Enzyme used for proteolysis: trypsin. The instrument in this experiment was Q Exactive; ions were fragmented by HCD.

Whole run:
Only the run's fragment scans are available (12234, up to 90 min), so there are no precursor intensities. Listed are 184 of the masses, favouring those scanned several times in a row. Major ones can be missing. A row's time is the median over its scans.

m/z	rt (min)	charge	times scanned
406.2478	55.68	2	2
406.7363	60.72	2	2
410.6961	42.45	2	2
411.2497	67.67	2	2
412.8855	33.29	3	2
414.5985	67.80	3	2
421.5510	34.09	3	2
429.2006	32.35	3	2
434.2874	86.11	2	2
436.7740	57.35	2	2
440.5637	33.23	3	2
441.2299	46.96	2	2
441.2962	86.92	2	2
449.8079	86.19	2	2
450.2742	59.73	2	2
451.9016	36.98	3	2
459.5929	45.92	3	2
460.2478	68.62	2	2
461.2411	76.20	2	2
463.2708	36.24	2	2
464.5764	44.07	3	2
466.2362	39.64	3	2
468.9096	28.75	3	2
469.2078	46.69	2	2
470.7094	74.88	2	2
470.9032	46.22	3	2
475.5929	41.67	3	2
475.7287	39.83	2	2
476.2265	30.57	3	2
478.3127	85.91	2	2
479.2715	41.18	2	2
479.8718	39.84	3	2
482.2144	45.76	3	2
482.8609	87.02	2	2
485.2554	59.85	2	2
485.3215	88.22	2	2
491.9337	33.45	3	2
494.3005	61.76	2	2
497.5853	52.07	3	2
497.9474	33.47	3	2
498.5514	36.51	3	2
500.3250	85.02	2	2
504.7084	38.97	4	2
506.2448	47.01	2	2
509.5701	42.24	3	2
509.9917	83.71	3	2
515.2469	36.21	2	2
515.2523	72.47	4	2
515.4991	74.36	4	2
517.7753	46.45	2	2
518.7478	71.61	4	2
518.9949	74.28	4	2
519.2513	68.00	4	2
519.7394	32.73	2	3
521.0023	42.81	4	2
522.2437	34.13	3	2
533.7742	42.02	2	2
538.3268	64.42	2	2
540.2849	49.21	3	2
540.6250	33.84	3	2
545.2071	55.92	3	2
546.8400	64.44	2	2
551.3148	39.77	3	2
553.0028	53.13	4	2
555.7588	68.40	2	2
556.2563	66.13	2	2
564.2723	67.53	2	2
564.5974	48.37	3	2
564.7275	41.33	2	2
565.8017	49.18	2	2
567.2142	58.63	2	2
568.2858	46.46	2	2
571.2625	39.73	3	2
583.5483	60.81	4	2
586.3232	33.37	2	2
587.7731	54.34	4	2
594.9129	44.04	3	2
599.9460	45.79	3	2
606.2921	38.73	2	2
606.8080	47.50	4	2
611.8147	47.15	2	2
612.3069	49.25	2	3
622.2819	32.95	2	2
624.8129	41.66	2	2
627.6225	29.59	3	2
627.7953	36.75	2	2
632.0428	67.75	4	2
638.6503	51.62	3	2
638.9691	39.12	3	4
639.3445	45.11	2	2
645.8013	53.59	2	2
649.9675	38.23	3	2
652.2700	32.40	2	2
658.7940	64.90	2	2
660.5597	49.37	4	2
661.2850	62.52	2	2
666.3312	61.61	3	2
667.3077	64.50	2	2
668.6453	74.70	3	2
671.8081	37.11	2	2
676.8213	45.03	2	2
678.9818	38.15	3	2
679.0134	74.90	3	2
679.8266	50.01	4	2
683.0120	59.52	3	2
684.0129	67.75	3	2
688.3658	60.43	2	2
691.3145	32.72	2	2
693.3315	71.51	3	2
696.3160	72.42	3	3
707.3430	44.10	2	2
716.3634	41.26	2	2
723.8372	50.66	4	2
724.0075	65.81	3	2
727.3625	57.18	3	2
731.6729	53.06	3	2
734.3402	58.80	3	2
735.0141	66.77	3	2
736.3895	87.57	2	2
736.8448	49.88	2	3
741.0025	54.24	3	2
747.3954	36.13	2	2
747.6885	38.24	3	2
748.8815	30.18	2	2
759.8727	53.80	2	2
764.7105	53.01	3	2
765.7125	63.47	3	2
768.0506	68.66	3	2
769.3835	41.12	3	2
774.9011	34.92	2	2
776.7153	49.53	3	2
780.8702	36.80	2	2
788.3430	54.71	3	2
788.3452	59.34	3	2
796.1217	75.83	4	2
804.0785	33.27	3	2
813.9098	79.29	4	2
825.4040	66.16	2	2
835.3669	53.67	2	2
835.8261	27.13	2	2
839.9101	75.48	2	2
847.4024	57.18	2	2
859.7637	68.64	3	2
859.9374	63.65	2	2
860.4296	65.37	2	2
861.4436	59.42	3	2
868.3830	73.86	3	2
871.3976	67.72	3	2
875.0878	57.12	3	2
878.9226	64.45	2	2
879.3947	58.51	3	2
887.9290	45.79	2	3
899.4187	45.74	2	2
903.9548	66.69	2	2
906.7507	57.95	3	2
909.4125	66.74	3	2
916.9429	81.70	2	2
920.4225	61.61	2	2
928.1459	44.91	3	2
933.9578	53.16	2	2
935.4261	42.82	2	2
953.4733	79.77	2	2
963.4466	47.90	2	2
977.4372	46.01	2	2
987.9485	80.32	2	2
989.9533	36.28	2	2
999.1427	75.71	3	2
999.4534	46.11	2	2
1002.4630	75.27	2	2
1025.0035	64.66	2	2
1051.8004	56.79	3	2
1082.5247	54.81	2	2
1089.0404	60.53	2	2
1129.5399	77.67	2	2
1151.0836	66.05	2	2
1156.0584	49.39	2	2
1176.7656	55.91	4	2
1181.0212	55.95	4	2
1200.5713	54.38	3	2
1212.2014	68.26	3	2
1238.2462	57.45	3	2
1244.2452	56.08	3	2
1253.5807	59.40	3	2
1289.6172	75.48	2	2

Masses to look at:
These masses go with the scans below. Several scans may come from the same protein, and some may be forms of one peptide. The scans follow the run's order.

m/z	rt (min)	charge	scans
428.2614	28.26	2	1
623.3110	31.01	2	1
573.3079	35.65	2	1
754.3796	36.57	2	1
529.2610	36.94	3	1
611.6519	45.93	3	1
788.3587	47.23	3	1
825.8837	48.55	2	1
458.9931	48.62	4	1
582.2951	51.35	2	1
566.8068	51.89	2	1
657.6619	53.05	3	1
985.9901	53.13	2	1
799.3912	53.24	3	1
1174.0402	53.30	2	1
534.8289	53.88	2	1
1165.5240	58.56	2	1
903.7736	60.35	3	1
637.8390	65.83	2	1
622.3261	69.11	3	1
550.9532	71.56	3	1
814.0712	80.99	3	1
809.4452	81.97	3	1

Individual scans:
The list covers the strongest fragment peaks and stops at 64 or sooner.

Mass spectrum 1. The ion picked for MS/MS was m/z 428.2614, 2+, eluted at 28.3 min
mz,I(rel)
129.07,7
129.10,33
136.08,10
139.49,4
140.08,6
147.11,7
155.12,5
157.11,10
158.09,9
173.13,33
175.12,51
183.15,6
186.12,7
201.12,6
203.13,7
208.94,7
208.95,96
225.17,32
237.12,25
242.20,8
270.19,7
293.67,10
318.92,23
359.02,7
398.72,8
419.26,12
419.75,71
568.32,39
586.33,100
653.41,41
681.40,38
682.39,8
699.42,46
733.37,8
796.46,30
First choice: RLPGSGLR
Estimated confidence: 0.90
Peak labels:
* 157.11 = y1-H2O
* 158.09 = y1-NH3
* 175.12 = y1
* 242.20 = a2
* 270.19 = b2
* 293.67 = y6++
* 419.26 = p-H2O++
* 419.75 = p-NH3++
* 568.32 = b6
* 586.33 = y6
* 653.41 = a7
* 681.40 = b7
* 682.39 = y7-NH3
* 699.42 = y7

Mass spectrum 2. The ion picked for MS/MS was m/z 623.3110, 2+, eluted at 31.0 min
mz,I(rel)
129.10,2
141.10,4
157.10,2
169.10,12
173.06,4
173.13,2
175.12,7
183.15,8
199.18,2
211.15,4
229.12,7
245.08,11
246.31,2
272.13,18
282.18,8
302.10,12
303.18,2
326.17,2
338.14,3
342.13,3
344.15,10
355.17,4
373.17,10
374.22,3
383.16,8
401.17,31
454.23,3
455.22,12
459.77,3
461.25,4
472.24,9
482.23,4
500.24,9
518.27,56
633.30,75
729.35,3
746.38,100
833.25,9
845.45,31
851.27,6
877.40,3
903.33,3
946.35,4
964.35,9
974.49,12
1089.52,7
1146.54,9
First choice: VGDEVIDGSAAGR
Estimated confidence: 0.90
Peak labels:
* 129.10 = a2
* 157.10 = b2
* 173.06 = int(GD)
* 175.12 = y1
* 229.12 = int(EV)
* 245.08 = int(DE)
* 272.13 = b3
* 302.10 = int(GDE)
* 303.18 = y3
* 344.15 = int(DEV)
* 373.17 = a4
* 374.22 = y4
* 383.16 = b4-H2O
* 401.17 = b4
* 461.25 = y5
* 472.24 = a5
* 482.23 = b5-H2O
* 500.24 = b5
* 518.27 = y6
* 633.30 = y7
* 746.38 = y8
* 845.45 = y9
* 974.49 = y10
* 1089.52 = y11
* 1146.54 = y12

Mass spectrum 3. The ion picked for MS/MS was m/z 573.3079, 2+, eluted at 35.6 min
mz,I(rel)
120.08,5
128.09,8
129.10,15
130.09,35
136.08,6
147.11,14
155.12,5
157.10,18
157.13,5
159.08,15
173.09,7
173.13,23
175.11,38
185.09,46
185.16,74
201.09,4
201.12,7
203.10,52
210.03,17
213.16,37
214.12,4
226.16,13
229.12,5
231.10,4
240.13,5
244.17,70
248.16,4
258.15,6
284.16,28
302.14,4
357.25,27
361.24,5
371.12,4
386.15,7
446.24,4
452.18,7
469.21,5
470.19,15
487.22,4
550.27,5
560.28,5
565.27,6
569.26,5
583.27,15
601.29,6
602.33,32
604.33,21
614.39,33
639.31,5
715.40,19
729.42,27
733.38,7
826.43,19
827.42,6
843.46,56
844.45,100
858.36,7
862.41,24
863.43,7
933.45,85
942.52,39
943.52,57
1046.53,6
First choice: VLAEEGADLTK
Estimated confidence: 0.99
Peak labels:
* 129.10 = y1-H2O
* 130.09 = y1-NH3
* 147.11 = y1
* 185.16 = a2
* 213.16 = b2
* 248.16 = y2
* 361.24 = y3
* 604.33 = y6
* 733.38 = y7
* 862.41 = y8
* 933.45 = y9
* 1046.53 = y10

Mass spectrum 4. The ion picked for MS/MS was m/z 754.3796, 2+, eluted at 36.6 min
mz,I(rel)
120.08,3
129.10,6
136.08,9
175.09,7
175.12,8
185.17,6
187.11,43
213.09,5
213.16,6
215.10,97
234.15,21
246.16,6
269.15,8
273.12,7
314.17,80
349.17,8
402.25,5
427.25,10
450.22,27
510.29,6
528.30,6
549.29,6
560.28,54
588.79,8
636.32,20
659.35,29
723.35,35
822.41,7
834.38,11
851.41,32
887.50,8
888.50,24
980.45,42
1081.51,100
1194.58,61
First choice: DVVLTEQSSVTDSK
Estimated confidence: 0.99
Peak labels:
* 129.10 = y1-H2O
* 185.17 = int(VL-CO)
* 187.11 = a2
* 213.16 = int(VL)
* 215.10 = b2
* 234.15 = y2
* 314.17 = b3
* 349.17 = y3
* 427.25 = b4
* 450.22 = y4
* 510.29 = b5-H2O
* 528.30 = b5
* 549.29 = y5
* 588.79 = y11-H2O++
* 636.32 = y6
* 723.35 = y7
* 834.38 = y8-NH3
* 851.41 = y8
* 980.45 = y9
* 1081.51 = y10
* 1194.58 = y11

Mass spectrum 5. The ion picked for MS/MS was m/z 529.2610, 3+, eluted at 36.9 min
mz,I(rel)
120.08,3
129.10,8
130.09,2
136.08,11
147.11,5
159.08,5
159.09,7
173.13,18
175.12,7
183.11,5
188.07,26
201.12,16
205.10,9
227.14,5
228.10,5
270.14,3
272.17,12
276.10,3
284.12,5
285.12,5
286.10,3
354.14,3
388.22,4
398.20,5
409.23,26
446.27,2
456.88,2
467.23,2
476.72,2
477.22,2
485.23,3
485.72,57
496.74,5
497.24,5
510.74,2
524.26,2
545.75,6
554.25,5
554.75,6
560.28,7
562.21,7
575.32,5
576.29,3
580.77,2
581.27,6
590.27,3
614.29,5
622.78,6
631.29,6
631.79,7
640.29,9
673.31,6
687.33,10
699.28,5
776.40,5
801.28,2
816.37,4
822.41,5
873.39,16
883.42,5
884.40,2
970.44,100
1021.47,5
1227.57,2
First choice: ISSASGLPGEYDHPR
Estimated confidence: 0.99
Peak labels:
* 136.08 = immonium Y
* 159.08 = int(SA)
* 173.13 = a2
* 175.12 = y1
* 183.11 = b2-H2O
* 201.12 = b2
* 270.14 = b3-H2O
* 272.17 = y2
* 284.12 = int(PGE)
* 409.23 = y3
* 476.72 = y8-H2O++
* 477.22 = y8-H2O++ M+1
* 485.23 = b6-H2O
* 485.72 = y8++
* 524.26 = y4
* 562.21 = int(PGEYD)
* 614.29 = y11++
* 687.33 = y5
* 699.28 = int(PGEYDH)
* 816.37 = y6
* 873.39 = y7
* 970.44 = y8
* 1227.57 = y11

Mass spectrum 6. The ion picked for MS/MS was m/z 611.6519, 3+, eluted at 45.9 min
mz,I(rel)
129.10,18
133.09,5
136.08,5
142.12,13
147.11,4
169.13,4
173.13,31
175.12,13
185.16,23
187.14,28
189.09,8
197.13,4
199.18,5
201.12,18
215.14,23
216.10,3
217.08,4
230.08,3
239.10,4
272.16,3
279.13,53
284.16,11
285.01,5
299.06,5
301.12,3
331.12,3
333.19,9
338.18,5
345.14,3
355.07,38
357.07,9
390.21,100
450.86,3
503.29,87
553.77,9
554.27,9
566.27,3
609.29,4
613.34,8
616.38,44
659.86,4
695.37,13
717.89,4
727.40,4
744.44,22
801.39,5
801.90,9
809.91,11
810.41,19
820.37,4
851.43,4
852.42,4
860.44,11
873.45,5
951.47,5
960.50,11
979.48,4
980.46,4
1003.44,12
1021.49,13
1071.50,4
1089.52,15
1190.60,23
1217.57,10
First choice: LTNDAKTESEQLLGSAR
Estimated confidence: 0.99
Peak labels:
* 175.12 = y1
* 187.14 = a2
* 189.09 = int(ES-CO)
* 197.13 = b2-H2O
* 215.14 = b2
* 216.10 = int(TN)
* 217.08 = int(ES)
* 230.08 = int(ND)
* 301.12 = int(NDA)
* 331.12 = int(TND)
* 333.19 = y3
* 345.14 = int(SEQ)
* 390.21 = y4
* 503.29 = y5
* 609.29 = b11++
* 616.38 = y6
* 659.86 = y12++
* 695.37 = y13++
* 744.44 = y7
* 801.39 = y15-NH3++
* 801.90 = y15-NH3++ M+1
* 809.91 = y15++
* 810.41 = y15++ M+1
* 851.43 = y16-H2O++
* 860.44 = y16++
* 960.50 = y9
* 1071.50 = b10-H2O
* 1089.52 = b10
* 1190.60 = y11
* 1217.57 = b11

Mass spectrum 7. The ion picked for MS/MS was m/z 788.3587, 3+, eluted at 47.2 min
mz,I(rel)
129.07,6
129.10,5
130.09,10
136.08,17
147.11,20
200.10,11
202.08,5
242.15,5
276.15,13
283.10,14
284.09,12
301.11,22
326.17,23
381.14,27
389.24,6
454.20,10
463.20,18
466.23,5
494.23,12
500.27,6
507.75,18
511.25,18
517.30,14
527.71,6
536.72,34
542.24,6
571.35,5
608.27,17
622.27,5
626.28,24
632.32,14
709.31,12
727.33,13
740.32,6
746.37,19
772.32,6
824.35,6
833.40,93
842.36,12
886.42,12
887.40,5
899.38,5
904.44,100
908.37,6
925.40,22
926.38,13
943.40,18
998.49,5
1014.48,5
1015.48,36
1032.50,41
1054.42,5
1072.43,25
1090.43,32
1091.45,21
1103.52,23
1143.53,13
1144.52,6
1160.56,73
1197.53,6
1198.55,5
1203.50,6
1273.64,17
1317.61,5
First choice: QGDPLDTDTM[Oxidation]IGAQASNDQLEK
Estimated confidence: 0.99
Peak labels:
* 129.07 = int(GA)
* 129.10 = y1-H2O
* 130.09 = y1-NH3
* 147.11 = y1
* 200.10 = int(AQ)
* 202.08 = int(SN)
* 242.15 = int(QL)
* 276.15 = y2
* 283.10 = b3-H2O
* 284.09 = b3-NH3
* 301.11 = b3
* 326.17 = int(DPL)
* 381.14 = b4-NH3
* 389.24 = y3
* 494.23 = b5-NH3
* 500.27 = y4-NH3
* 507.75 = y9-H2O++
* 511.25 = b5
* 517.30 = y4
* 542.24 = int(PLDTD)
* 608.27 = b6-H2O
* 626.28 = b6
* 632.32 = y5
* 709.31 = b7-H2O
* 727.33 = b7
* 746.37 = y6
* 824.35 = b8-H2O
* 833.40 = y7
* 842.36 = b8
* 886.42 = y8-H2O
* 887.40 = y8-NH3
* 904.44 = y8
* 925.40 = b9-H2O
* 926.38 = b9-NH3
* 943.40 = b9
* 1014.48 = y9-H2O
* 1015.48 = y9-NH3
* 1032.50 = y9
* 1072.43 = b10-H2O
* 1090.43 = b10
* 1103.52 = y10
* 1143.53 = y11-NH3
* 1160.56 = y11
* 1203.50 = b11
* 1273.64 = y12

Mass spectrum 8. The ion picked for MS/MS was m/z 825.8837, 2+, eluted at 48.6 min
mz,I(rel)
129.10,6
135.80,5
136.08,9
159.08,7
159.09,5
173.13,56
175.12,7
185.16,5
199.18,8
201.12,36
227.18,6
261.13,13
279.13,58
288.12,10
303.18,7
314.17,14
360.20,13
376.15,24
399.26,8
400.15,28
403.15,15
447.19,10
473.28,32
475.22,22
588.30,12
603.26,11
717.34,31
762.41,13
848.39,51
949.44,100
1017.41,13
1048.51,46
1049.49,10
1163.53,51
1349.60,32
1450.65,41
First choice: TVTGEDVTMEDLGGAR
Estimated confidence: 0.99
Peak labels:
* 159.08 = int(TG)
* 173.13 = a2
* 175.12 = y1
* 201.12 = b2
* 288.12 = int(TGE)
* 303.18 = y3
* 360.20 = y4
* 403.15 = int(TGED)
* 447.19 = int(DVTM)
* 473.28 = y5
* 475.22 = y9++
* 588.30 = y6
* 603.26 = b6
* 717.34 = y7
* 848.39 = y8
* 949.44 = y9
* 1048.51 = y10
* 1163.53 = y11
* 1349.60 = y13
* 1450.65 = y14

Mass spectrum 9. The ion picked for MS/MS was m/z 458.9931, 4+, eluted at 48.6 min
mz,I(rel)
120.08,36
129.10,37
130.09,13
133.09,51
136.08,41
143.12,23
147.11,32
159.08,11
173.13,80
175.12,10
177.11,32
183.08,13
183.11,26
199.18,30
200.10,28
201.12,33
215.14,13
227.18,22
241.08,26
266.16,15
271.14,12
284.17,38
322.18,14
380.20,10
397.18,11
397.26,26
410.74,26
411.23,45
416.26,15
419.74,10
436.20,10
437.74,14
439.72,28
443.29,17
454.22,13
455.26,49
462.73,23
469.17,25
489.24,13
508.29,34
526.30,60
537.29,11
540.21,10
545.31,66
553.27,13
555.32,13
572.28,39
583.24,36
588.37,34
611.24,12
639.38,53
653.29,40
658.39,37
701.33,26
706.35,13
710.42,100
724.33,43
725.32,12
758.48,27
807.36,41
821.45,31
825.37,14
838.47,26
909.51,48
First choice: LAHDTDATVAQAIELHK
Estimated confidence: 0.99
Peak labels:
* 129.10 = y1-H2O
* 130.09 = y1-NH3
* 147.11 = y1
* 173.13 = int(TV-CO)
* 183.11 = int(TV-H2O)
* 200.10 = int(AQ)
* 201.12 = int(TV)
* 266.16 = y2-H2O
* 271.14 = int(AQA)
* 284.17 = y2
* 322.18 = b3
* 397.26 = y3
* 410.74 = y7-H2O++
* 411.23 = y7-NH3++
* 419.74 = y7++
* 455.26 = y8++
* 469.17 = int(HDTD)
* 489.24 = b10-H2O++
* 508.29 = y4-H2O
* 526.30 = y4
* 553.27 = b11-H2O++
* 555.32 = y10++
* 639.38 = y5
* 653.29 = b6
* 710.42 = y6
* 724.33 = b7
* 807.36 = b8-H2O
* 821.45 = y7-NH3
* 825.37 = b8
* 838.47 = y7
* 909.51 = y8

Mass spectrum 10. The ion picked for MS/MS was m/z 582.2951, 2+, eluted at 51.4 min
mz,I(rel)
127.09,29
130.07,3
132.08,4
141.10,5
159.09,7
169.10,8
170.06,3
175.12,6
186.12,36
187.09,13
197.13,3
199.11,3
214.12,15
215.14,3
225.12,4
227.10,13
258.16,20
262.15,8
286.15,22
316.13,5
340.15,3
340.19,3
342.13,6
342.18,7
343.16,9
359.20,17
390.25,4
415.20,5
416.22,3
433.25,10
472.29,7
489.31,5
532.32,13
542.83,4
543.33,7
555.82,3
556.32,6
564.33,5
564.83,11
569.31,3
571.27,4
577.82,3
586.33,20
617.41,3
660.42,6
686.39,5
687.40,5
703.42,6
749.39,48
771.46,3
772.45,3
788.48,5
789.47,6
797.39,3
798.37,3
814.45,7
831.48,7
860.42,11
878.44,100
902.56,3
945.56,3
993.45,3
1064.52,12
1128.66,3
First choice: VWEYNLPSR
Estimated confidence: 0.99
Peak labels:
* 159.09 = immonium W
* 175.12 = y1
* 258.16 = a2
* 262.15 = y2
* 286.15 = b2
* 316.13 = int(WE)
* 342.18 = y3-NH3
* 359.20 = y3
* 415.20 = b3
* 472.29 = y4
* 586.33 = y5
* 749.39 = y6
* 860.42 = y7-H2O
* 878.44 = y7
* 1064.52 = y8

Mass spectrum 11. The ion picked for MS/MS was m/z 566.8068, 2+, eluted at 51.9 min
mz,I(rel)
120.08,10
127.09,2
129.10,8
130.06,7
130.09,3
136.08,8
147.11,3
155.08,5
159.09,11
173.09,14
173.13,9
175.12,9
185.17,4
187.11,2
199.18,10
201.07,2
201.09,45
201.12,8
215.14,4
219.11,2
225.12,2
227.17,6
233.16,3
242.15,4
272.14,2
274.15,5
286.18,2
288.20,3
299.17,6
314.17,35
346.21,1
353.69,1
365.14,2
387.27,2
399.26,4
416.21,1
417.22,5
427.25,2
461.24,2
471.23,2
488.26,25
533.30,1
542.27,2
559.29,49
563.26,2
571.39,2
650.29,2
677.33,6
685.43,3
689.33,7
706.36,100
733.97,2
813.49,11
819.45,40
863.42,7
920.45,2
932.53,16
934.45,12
First choice: AELLFAAQNR
Estimated confidence: 0.99
Peak labels:
* 120.08 = immonium F
* 173.09 = a2
* 175.12 = y1
* 199.18 = int(LL-CO)
* 201.09 = b2
* 219.11 = int(FA)
* 227.17 = int(LL)
* 272.14 = y2-NH3
* 286.18 = a3
* 314.17 = b3
* 353.69 = y6++
* 399.26 = a4
* 417.22 = y3
* 427.25 = b4
* 471.23 = y4-NH3
* 488.26 = y4
* 559.29 = y5
* 689.33 = y6-NH3
* 706.36 = y6
* 819.45 = y7
* 932.53 = y8

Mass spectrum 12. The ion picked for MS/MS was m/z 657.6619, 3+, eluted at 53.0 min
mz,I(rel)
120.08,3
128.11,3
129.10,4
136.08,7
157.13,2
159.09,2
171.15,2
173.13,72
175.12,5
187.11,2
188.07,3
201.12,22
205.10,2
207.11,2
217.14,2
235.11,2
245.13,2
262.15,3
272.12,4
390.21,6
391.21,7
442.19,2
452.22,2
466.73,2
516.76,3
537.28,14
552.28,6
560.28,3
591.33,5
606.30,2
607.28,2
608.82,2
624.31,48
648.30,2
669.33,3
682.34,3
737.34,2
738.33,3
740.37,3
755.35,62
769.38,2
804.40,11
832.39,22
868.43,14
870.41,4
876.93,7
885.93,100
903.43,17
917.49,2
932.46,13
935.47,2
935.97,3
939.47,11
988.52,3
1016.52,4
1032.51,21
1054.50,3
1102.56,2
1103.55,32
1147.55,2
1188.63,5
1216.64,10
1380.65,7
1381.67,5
First choice: TVYARPGTADAIMSFQSR
Estimated confidence: 0.99
Peak labels:
* 120.08 = immonium F
* 136.08 = immonium Y
* 173.13 = a2
* 175.12 = y1
* 201.12 = b2
* 207.11 = int(YA-CO)
* 235.11 = int(YA)
* 245.13 = y2-NH3
* 262.15 = y2
* 390.21 = y3
* 391.21 = int(YAR)
* 442.19 = int(PGTAD)
* 516.76 = b10++
* 537.28 = y4
* 552.28 = b11++
* 591.33 = b5
* 606.30 = y5-H2O
* 607.28 = y5-NH3
* 608.82 = b12++
* 624.31 = y5
* 737.34 = y6-H2O
* 738.33 = y6-NH3
* 755.35 = y6
* 804.40 = y15++
* 868.43 = y7
* 876.93 = y16-H2O++
* 885.93 = y16++
* 917.49 = b9
* 935.47 = y17++
* 935.97 = y17++ M+1
* 939.47 = y8
* 1032.51 = b10
* 1054.50 = y9
* 1103.55 = b11
* 1188.63 = a12
* 1216.64 = b12
* 1380.65 = y13

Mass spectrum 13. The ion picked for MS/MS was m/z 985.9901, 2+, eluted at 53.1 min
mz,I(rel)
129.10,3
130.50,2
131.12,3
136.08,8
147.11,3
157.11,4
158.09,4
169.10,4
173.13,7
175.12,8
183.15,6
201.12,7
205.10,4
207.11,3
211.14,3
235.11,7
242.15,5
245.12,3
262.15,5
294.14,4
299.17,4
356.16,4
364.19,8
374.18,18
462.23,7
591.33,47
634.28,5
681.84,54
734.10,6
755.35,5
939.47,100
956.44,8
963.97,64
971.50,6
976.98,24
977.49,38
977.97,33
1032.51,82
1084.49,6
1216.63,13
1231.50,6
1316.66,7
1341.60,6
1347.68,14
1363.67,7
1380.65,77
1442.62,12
Same neutral mass as scan 12, at another charge and at about the same time. The peaks in common include that scan's b5, b10, b12, y1, y2, y6, y8 and y13.
First choice: TVYARPGTADAIMSFQSR
Estimated confidence: 0.90
Peak labels:
* 136.08 = immonium Y
* 157.11 = y1-H2O
* 158.09 = y1-NH3
* 173.13 = a2
* 175.12 = y1
* 201.12 = b2
* 207.11 = int(YA-CO)
* 235.11 = int(YA)
* 245.12 = y2-NH3
* 262.15 = y2
* 364.19 = b3
* 591.33 = b5
* 755.35 = y6
* 939.47 = y8
* 976.98 = p-H2O++
* 977.49 = p-H2O++ M+1
* 1032.51 = b10
* 1216.63 = b12
* 1347.68 = b13
* 1380.65 = y13

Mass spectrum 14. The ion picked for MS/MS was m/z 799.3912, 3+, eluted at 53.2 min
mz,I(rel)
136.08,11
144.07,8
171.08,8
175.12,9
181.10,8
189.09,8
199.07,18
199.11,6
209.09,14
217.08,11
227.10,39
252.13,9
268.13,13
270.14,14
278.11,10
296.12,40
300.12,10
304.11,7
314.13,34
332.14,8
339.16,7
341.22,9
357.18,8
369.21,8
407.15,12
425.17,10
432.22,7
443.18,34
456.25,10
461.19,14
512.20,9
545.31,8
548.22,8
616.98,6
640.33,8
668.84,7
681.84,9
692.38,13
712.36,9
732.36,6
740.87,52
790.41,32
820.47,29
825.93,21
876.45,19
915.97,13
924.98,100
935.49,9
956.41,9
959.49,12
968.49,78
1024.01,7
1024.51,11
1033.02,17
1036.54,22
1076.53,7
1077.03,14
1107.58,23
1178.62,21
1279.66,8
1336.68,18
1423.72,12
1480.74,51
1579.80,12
First choice: [Acetyl]-TTSESPTAVGSGTAATDKFLQER
Estimated confidence: 0.99
Peak labels:
* 144.07 = b1
* 171.08 = int(TS-H2O)
* 175.12 = y1
* 181.10 = int(PT-H2O)
* 189.09 = int(TS)
* 199.07 = int(SE-H2O)
* 199.11 = int(PT)
* 217.08 = int(SE)
* 227.10 = b2-H2O
* 252.13 = int(PTA-H2O)
* 270.14 = int(PTA)
* 304.11 = int(SES)
* 314.13 = b3-H2O
* 332.14 = b3
* 357.18 = int(SPTA)
* 369.21 = int(PTAV)
* 432.22 = y3
* 443.18 = b4-H2O
* 461.19 = b4
* 545.31 = y4
* 548.22 = b5
* 640.33 = y11++
* 668.84 = y12++
* 692.38 = y5
* 712.36 = y13++
* 732.36 = y14-NH3++
* 740.87 = y14++
* 790.41 = y15++
* 820.47 = y6
* 825.93 = y16++
* 876.45 = y17++
* 915.97 = y18-H2O++
* 924.98 = y18++
* 935.49 = y7
* 959.49 = y19-H2O++
* 968.49 = y19++
* 1024.01 = y20-H2O++
* 1024.51 = y20-NH3++
* 1033.02 = y20++
* 1036.54 = y8
* 1076.53 = y21++
* 1077.03 = y21++ M+1
* 1107.58 = y9
* 1178.62 = y10
* 1279.66 = y11
* 1336.68 = y12
* 1423.72 = y13
* 1480.74 = y14
* 1579.80 = y15

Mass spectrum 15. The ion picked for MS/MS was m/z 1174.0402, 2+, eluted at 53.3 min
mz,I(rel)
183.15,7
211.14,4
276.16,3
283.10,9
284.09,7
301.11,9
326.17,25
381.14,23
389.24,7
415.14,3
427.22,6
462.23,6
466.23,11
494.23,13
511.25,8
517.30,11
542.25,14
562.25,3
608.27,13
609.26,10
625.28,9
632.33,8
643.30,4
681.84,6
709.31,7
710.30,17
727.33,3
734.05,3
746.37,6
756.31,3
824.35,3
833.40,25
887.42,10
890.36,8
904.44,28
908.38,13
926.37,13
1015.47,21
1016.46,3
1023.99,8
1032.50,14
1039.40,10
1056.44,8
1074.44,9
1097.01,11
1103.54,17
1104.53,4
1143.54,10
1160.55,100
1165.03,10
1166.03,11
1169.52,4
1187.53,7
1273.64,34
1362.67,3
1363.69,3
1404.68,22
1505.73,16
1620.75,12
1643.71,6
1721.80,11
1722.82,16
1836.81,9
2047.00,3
Compared with scan 7, this peptide measures about 15.99 Da lighter. The peaks in common include that scan's y5, y6, y7, y8, y9, y10, y11 and y12. Moved by the same mass: that scan's b10 to 1074.44, b11 to 1187.53.
First choice: QGDPLDTDTMIGAQASNDQLEK
Estimated confidence: 0.99
Peak labels:
* 183.15 = int(PL-CO)
* 211.14 = int(PL)
* 276.16 = y2
* 283.10 = b3-H2O
* 284.09 = b3-NH3
* 301.11 = b3
* 326.17 = int(DPL)
* 381.14 = b4-NH3
* 389.24 = y3
* 427.22 = int(PLDT)
* 494.23 = b5-NH3
* 511.25 = b5
* 517.30 = y4
* 542.25 = int(PLDTD)
* 608.27 = b6-H2O
* 609.26 = b6-NH3
* 632.33 = y5
* 643.30 = int(PLDTDT)
* 709.31 = b7-H2O
* 710.30 = b7-NH3
* 727.33 = b7
* 746.37 = y6
* 824.35 = b8-H2O
* 833.40 = y7
* 887.42 = y8-NH3
* 904.44 = y8
* 926.37 = b9-NH3
* 1015.47 = y9-NH3
* 1023.99 = y19++
* 1032.50 = y9
* 1056.44 = b10-H2O
* 1074.44 = b10
* 1103.54 = y10
* 1143.54 = y11-NH3
* 1160.55 = y11
* 1165.03 = p-H2O++
* 1169.52 = b11-H2O
* 1187.53 = b11
* 1273.64 = y12
* 1404.68 = y13
* 1505.73 = y14
* 1620.75 = y15
* 1721.80 = y16
* 1722.82 = y16 M+1

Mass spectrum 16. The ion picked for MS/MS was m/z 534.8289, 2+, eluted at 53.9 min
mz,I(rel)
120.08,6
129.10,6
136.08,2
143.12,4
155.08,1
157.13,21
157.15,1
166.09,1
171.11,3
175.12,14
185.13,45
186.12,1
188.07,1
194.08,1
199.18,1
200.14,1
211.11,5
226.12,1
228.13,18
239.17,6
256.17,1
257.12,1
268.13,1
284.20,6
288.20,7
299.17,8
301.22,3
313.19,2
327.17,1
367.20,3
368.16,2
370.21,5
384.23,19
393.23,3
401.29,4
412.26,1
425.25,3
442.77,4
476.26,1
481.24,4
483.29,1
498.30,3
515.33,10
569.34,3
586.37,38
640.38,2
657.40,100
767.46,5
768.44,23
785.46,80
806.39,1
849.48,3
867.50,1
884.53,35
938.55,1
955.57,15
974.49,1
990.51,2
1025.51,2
First choice: LAVQAANLLR
Estimated confidence: 0.99
Peak labels:
* 143.12 = int(AV-CO)
* 157.13 = a2
* 171.11 = int(AV)
* 175.12 = y1
* 185.13 = b2
* 200.14 = int(VQ-CO)
* 228.13 = int(VQ)
* 257.12 = int(AAN)
* 284.20 = b3
* 288.20 = y2
* 299.17 = int(AVQ)
* 370.21 = int(AVQA)
* 393.23 = y7++
* 401.29 = y3
* 412.26 = b4
* 442.77 = y8++
* 483.29 = b5
* 498.30 = y4-NH3
* 515.33 = y4
* 569.34 = y5-NH3
* 586.37 = y5
* 640.38 = y6-NH3
* 657.40 = y6
* 768.44 = y7-NH3
* 785.46 = y7
* 867.50 = y8-NH3
* 884.53 = y8
* 955.57 = y9

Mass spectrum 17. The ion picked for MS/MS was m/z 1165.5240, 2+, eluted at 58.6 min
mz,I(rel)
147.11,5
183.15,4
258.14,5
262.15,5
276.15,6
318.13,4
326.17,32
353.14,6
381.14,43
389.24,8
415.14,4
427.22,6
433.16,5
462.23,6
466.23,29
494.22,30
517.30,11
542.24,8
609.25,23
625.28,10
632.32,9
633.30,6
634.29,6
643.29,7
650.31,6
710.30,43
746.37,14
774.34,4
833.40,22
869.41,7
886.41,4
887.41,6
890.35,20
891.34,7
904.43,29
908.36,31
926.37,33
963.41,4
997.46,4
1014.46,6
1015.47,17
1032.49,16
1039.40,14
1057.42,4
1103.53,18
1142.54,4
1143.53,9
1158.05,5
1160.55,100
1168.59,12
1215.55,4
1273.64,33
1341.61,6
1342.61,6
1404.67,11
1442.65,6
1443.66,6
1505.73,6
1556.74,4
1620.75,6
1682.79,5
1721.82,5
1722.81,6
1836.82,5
Against scan 15, this peptide measures about 17.03 Da lighter. Recurring here: scan 15's y8, y9, y10, y11, y12, y13, y14 and y15. Moved by the same mass: that scan's b5 to 494.22, b7 to 710.30, b10 to 1057.42.
First choice: [Gln->pyro-Glu]-QGDPLDTDTMIGAQASNDQLEK
Estimated confidence: 0.99
Peak labels:
* 147.11 = y1
* 258.14 = y2-H2O
* 276.15 = y2
* 318.13 = int(TDT)
* 326.17 = int(DPL)
* 353.14 = a4
* 381.14 = b4
* 389.24 = y3
* 427.22 = int(PLDT)
* 433.16 = int(DTDT)
* 466.23 = a5
* 494.22 = b5
* 517.30 = y4
* 542.24 = int(PLDTD)
* 609.25 = b6
* 632.32 = y5
* 643.29 = int(PLDTDT)
* 710.30 = b7
* 746.37 = y6
* 833.40 = y7
* 887.41 = y8-NH3
* 904.43 = y8
* 908.36 = b9-H2O
* 926.37 = b9
* 1015.47 = y9-NH3
* 1032.49 = y9
* 1039.40 = b10-H2O
* 1057.42 = b10
* 1103.53 = y10
* 1142.54 = y11-H2O
* 1143.53 = y11-NH3
* 1160.55 = y11
* 1273.64 = y12
* 1404.67 = y13
* 1505.73 = y14
* 1620.75 = y15
* 1836.82 = y17

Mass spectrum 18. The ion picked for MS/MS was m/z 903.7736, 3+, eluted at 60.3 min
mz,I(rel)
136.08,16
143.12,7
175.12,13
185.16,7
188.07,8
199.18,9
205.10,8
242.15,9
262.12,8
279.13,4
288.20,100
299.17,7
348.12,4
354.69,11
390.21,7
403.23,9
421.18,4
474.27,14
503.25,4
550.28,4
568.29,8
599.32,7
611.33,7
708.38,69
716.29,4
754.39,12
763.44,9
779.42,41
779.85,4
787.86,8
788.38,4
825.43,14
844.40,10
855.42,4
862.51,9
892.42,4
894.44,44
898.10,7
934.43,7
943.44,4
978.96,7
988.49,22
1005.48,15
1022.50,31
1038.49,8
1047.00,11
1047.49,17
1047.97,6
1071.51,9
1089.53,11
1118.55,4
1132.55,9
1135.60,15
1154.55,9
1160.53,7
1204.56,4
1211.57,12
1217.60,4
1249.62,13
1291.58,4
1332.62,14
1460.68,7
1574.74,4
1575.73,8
First choice: GLMTTIHAYTQDQNLQDAPHADLR
Estimated confidence: 0.99
Peak labels:
* 136.08 = immonium Y
* 143.12 = a2
* 175.12 = y1
* 242.15 = int(LQ)
* 288.20 = y2
* 354.69 = y6++
* 390.21 = y7++
* 403.23 = y3
* 421.18 = int(DAPH)
* 474.27 = y4
* 503.25 = y9-NH3++
* 568.29 = y10++
* 599.32 = b6-H2O
* 611.33 = y5
* 708.38 = y6
* 754.39 = b7
* 779.42 = y7
* 787.86 = b14++
* 825.43 = b8
* 844.40 = b15++
* 894.44 = y8
* 898.10 = p-NH3+++
* 934.43 = y16-NH3++
* 988.49 = b9
* 1005.48 = y9-NH3
* 1022.50 = y9
* 1038.49 = y18-NH3++
* 1047.00 = y18++
* 1047.49 = y18++ M+1
* 1089.53 = b10
* 1118.55 = y10-NH3
* 1135.60 = y10
* 1204.56 = y21++
* 1211.57 = b22++
* 1217.60 = b11
* 1249.62 = y11
* 1332.62 = b12
* 1460.68 = b13
* 1574.74 = b14

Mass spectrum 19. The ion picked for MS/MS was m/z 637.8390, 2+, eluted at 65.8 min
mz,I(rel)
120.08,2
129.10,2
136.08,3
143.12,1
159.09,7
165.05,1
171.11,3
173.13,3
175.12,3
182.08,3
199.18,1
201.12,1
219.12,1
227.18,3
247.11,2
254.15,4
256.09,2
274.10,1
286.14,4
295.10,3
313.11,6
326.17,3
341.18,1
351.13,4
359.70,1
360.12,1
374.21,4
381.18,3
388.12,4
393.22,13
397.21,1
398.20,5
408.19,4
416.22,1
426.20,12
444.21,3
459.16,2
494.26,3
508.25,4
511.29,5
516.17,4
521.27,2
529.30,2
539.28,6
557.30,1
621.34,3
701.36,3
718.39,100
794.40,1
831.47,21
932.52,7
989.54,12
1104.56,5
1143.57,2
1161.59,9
First choice: LGDGTLPLDAFR
Estimated confidence: 0.99
Peak labels:
* 120.08 = immonium F
* 143.12 = a2
* 171.11 = b2
* 175.12 = y1
* 256.09 = int(DGT-H2O)
* 274.10 = int(DGT)
* 286.14 = b3
* 326.17 = int(PLD)
* 359.70 = y6++
* 393.22 = y3
* 397.21 = int(PLDA)
* 416.22 = a5
* 426.20 = b5-H2O
* 444.21 = b5
* 508.25 = y4
* 529.30 = a6
* 539.28 = b6-H2O
* 557.30 = b6
* 621.34 = y5
* 701.36 = y6-NH3
* 718.39 = y6
* 831.47 = y7
* 932.52 = y8
* 989.54 = y9
* 1104.56 = y10
* 1143.57 = y11-H2O
* 1161.59 = y11

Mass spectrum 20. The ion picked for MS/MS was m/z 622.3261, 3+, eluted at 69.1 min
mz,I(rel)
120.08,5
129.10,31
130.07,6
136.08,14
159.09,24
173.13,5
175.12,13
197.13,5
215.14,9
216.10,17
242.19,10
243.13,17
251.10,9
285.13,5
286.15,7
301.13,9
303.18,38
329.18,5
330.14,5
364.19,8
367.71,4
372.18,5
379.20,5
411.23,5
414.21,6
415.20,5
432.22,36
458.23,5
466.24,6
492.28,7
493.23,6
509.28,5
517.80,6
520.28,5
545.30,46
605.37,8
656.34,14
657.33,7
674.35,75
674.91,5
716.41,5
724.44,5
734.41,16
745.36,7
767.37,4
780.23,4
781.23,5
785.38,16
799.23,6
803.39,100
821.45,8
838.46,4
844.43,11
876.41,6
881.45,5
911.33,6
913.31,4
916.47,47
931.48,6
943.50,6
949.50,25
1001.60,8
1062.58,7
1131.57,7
First choice: LKSYLESQLEELEQR
Estimated confidence: 0.98
Peak labels:
* 136.08 = immonium Y
* 175.12 = y1
* 215.14 = int(LE-CO)
* 216.10 = int(SQ)
* 242.19 = b2
* 243.13 = int(LE)
* 251.10 = int(SY)
* 286.15 = y2-NH3
* 303.18 = y2
* 329.18 = int(SQL)
* 364.19 = int(SYL)
* 367.71 = b6++
* 372.18 = int(LEE)
* 379.20 = int(KSY)
* 411.23 = b7++
* 414.21 = y3-H2O
* 415.20 = y3-NH3
* 432.22 = y3
* 458.23 = int(LESQ)
* 466.24 = b8-H2O++
* 492.28 = b4
* 493.23 = int(SYLE)
* 545.30 = y4
* 605.37 = b5
* 656.34 = y5-H2O
* 674.35 = y5
* 716.41 = b6-H2O
* 734.41 = b6
* 785.38 = y6-H2O
* 803.39 = y6
* 821.45 = b7
* 916.47 = y7
* 931.48 = b8-H2O
* 949.50 = b8
* 1062.58 = b9
* 1131.57 = y9

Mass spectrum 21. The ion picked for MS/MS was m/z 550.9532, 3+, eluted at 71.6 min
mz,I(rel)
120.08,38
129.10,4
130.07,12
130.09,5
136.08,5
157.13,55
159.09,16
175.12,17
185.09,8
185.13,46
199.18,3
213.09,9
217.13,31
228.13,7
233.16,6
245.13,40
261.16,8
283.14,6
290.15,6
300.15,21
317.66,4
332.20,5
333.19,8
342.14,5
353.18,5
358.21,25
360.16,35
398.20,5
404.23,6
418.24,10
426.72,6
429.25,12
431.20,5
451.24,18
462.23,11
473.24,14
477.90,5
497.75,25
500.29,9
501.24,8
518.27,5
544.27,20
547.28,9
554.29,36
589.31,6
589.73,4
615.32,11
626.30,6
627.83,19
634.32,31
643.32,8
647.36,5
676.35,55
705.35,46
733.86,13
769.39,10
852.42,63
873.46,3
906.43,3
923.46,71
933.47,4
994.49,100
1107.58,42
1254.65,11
First choice: LADPFLAAFASEKDR
Estimated confidence: 0.99
Peak labels:
* 120.08 = immonium F
* 157.13 = a2
* 175.12 = y1
* 185.09 = int(DP-CO)
* 185.13 = b2
* 213.09 = int(DP)
* 217.13 = int(PF-CO)
* 233.16 = int(FL-CO)
* 245.13 = int(PF)
* 261.16 = int(FL)
* 290.15 = y2
* 300.15 = b3
* 317.66 = y5++
* 332.20 = int(FLA)
* 353.18 = y6++
* 358.21 = int(PFL)
* 360.16 = int(DPF)
* 418.24 = y3
* 426.72 = y7++
* 429.25 = int(PFLA)
* 431.20 = int(ADPF)
* 451.24 = y12+++
* 462.23 = y8++
* 473.24 = int(DPFL)
* 497.75 = y9++
* 500.29 = int(PFLAA)
* 544.27 = b5
* 547.28 = y4
* 554.29 = y10++
* 627.83 = y11++
* 634.32 = y5
* 676.35 = y12++
* 705.35 = y6
* 733.86 = y13++
* 769.39 = y14++
* 852.42 = y7
* 906.43 = y8-NH3
* 923.46 = y8
* 994.49 = y9
* 1107.58 = y10
* 1254.65 = y11

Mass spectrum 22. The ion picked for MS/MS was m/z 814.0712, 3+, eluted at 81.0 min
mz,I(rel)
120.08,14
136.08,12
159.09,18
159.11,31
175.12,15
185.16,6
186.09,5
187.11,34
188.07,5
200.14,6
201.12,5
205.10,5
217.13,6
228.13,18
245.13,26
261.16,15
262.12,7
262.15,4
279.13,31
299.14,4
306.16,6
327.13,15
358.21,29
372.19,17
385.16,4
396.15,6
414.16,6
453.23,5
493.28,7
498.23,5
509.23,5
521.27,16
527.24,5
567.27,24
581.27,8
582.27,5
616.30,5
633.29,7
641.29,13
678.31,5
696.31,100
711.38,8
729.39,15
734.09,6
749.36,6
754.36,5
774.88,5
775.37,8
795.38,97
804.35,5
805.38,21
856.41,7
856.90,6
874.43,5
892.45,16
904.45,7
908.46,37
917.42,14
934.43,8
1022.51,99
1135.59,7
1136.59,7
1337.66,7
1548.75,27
First choice: SVGQPFLYPDNSLNLVENFMR
Estimated confidence: 0.99
Peak labels:
* 120.08 = immonium F
* 136.08 = immonium Y
* 159.11 = a2
* 175.12 = y1
* 186.09 = int(GQ)
* 187.11 = b2
* 200.14 = int(LN-CO)
* 201.12 = int(SL)
* 217.13 = int(PF-CO)
* 228.13 = int(LN)
* 245.13 = int(PF)
* 262.12 = int(NF)
* 306.16 = y2
* 327.13 = int(PDN)
* 358.21 = int(PFL)
* 372.19 = b4
* 414.16 = int(PDNS)
* 453.23 = y3
* 521.27 = int(PFLY)
* 527.24 = int(PDNSL)
* 567.27 = y4
* 696.31 = y5
* 711.38 = b7-H2O
* 729.39 = b7
* 774.88 = y13++
* 795.38 = y6
* 856.41 = y14++
* 892.45 = b8
* 908.46 = y7
* 1022.51 = y8
* 1135.59 = y9
* 1136.59 = y9 M+1
* 1548.75 = y13

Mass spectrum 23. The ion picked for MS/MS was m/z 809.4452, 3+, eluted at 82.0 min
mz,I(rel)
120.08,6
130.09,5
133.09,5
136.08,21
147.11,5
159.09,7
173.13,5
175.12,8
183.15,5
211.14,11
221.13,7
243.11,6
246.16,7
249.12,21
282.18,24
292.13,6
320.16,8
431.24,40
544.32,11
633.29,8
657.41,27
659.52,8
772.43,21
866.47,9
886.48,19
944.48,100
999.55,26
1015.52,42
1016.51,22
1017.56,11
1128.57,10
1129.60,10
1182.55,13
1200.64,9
First choice: TFAIQELTLPLALAGDDLIGQAR
Estimated confidence: 0.99
Peak labels:
* 120.08 = immonium F
* 175.12 = y1
* 183.15 = int(LP-CO)
* 211.14 = int(LP)
* 221.13 = a2
* 246.16 = y2
* 249.12 = b2
* 282.18 = int(PLA)
* 320.16 = b3
* 431.24 = y4
* 544.32 = y5
* 657.41 = y6
* 772.43 = y7
* 944.48 = y9
* 999.55 = b9-H2O
* 1015.52 = y10
* 1017.56 = b9

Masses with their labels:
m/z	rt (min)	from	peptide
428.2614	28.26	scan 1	RLPGSGLR
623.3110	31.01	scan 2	VGDEVIDGSAAGR
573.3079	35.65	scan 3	VLAEEGADLTK
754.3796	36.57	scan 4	DVVLTEQSSVTDSK
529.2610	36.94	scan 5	ISSASGLPGEYDHPR
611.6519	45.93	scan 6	LTNDAKTESEQLLGSAR
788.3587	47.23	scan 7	QGDPLDTDTM[Oxidation]IGAQASNDQLEK
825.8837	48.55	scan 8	TVTGEDVTMEDLGGAR
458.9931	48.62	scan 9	LAHDTDATVAQAIELHK
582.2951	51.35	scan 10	VWEYNLPSR
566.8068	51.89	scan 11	AELLFAAQNR
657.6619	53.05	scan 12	TVYARPGTADAIMSFQSR
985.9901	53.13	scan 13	TVYARPGTADAIMSFQSR
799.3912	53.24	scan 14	[Acetyl]-TTSESPTAVGSGTAATDKFLQER
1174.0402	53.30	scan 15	QGDPLDTDTMIGAQASNDQLEK
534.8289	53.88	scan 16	LAVQAANLLR
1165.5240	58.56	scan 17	[Gln->pyro-Glu]-QGDPLDTDTMIGAQASNDQLEK
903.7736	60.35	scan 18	GLMTTIHAYTQDQNLQDAPHADLR
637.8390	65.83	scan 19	LGDGTLPLDAFR
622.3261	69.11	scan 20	LKSYLESQLEELEQR
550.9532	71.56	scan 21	LADPFLAAFASEKDR
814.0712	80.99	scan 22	SVGQPFLYPDNSLNLVENFMR
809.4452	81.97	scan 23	TFAIQELTLPLALAGDDLIGQAR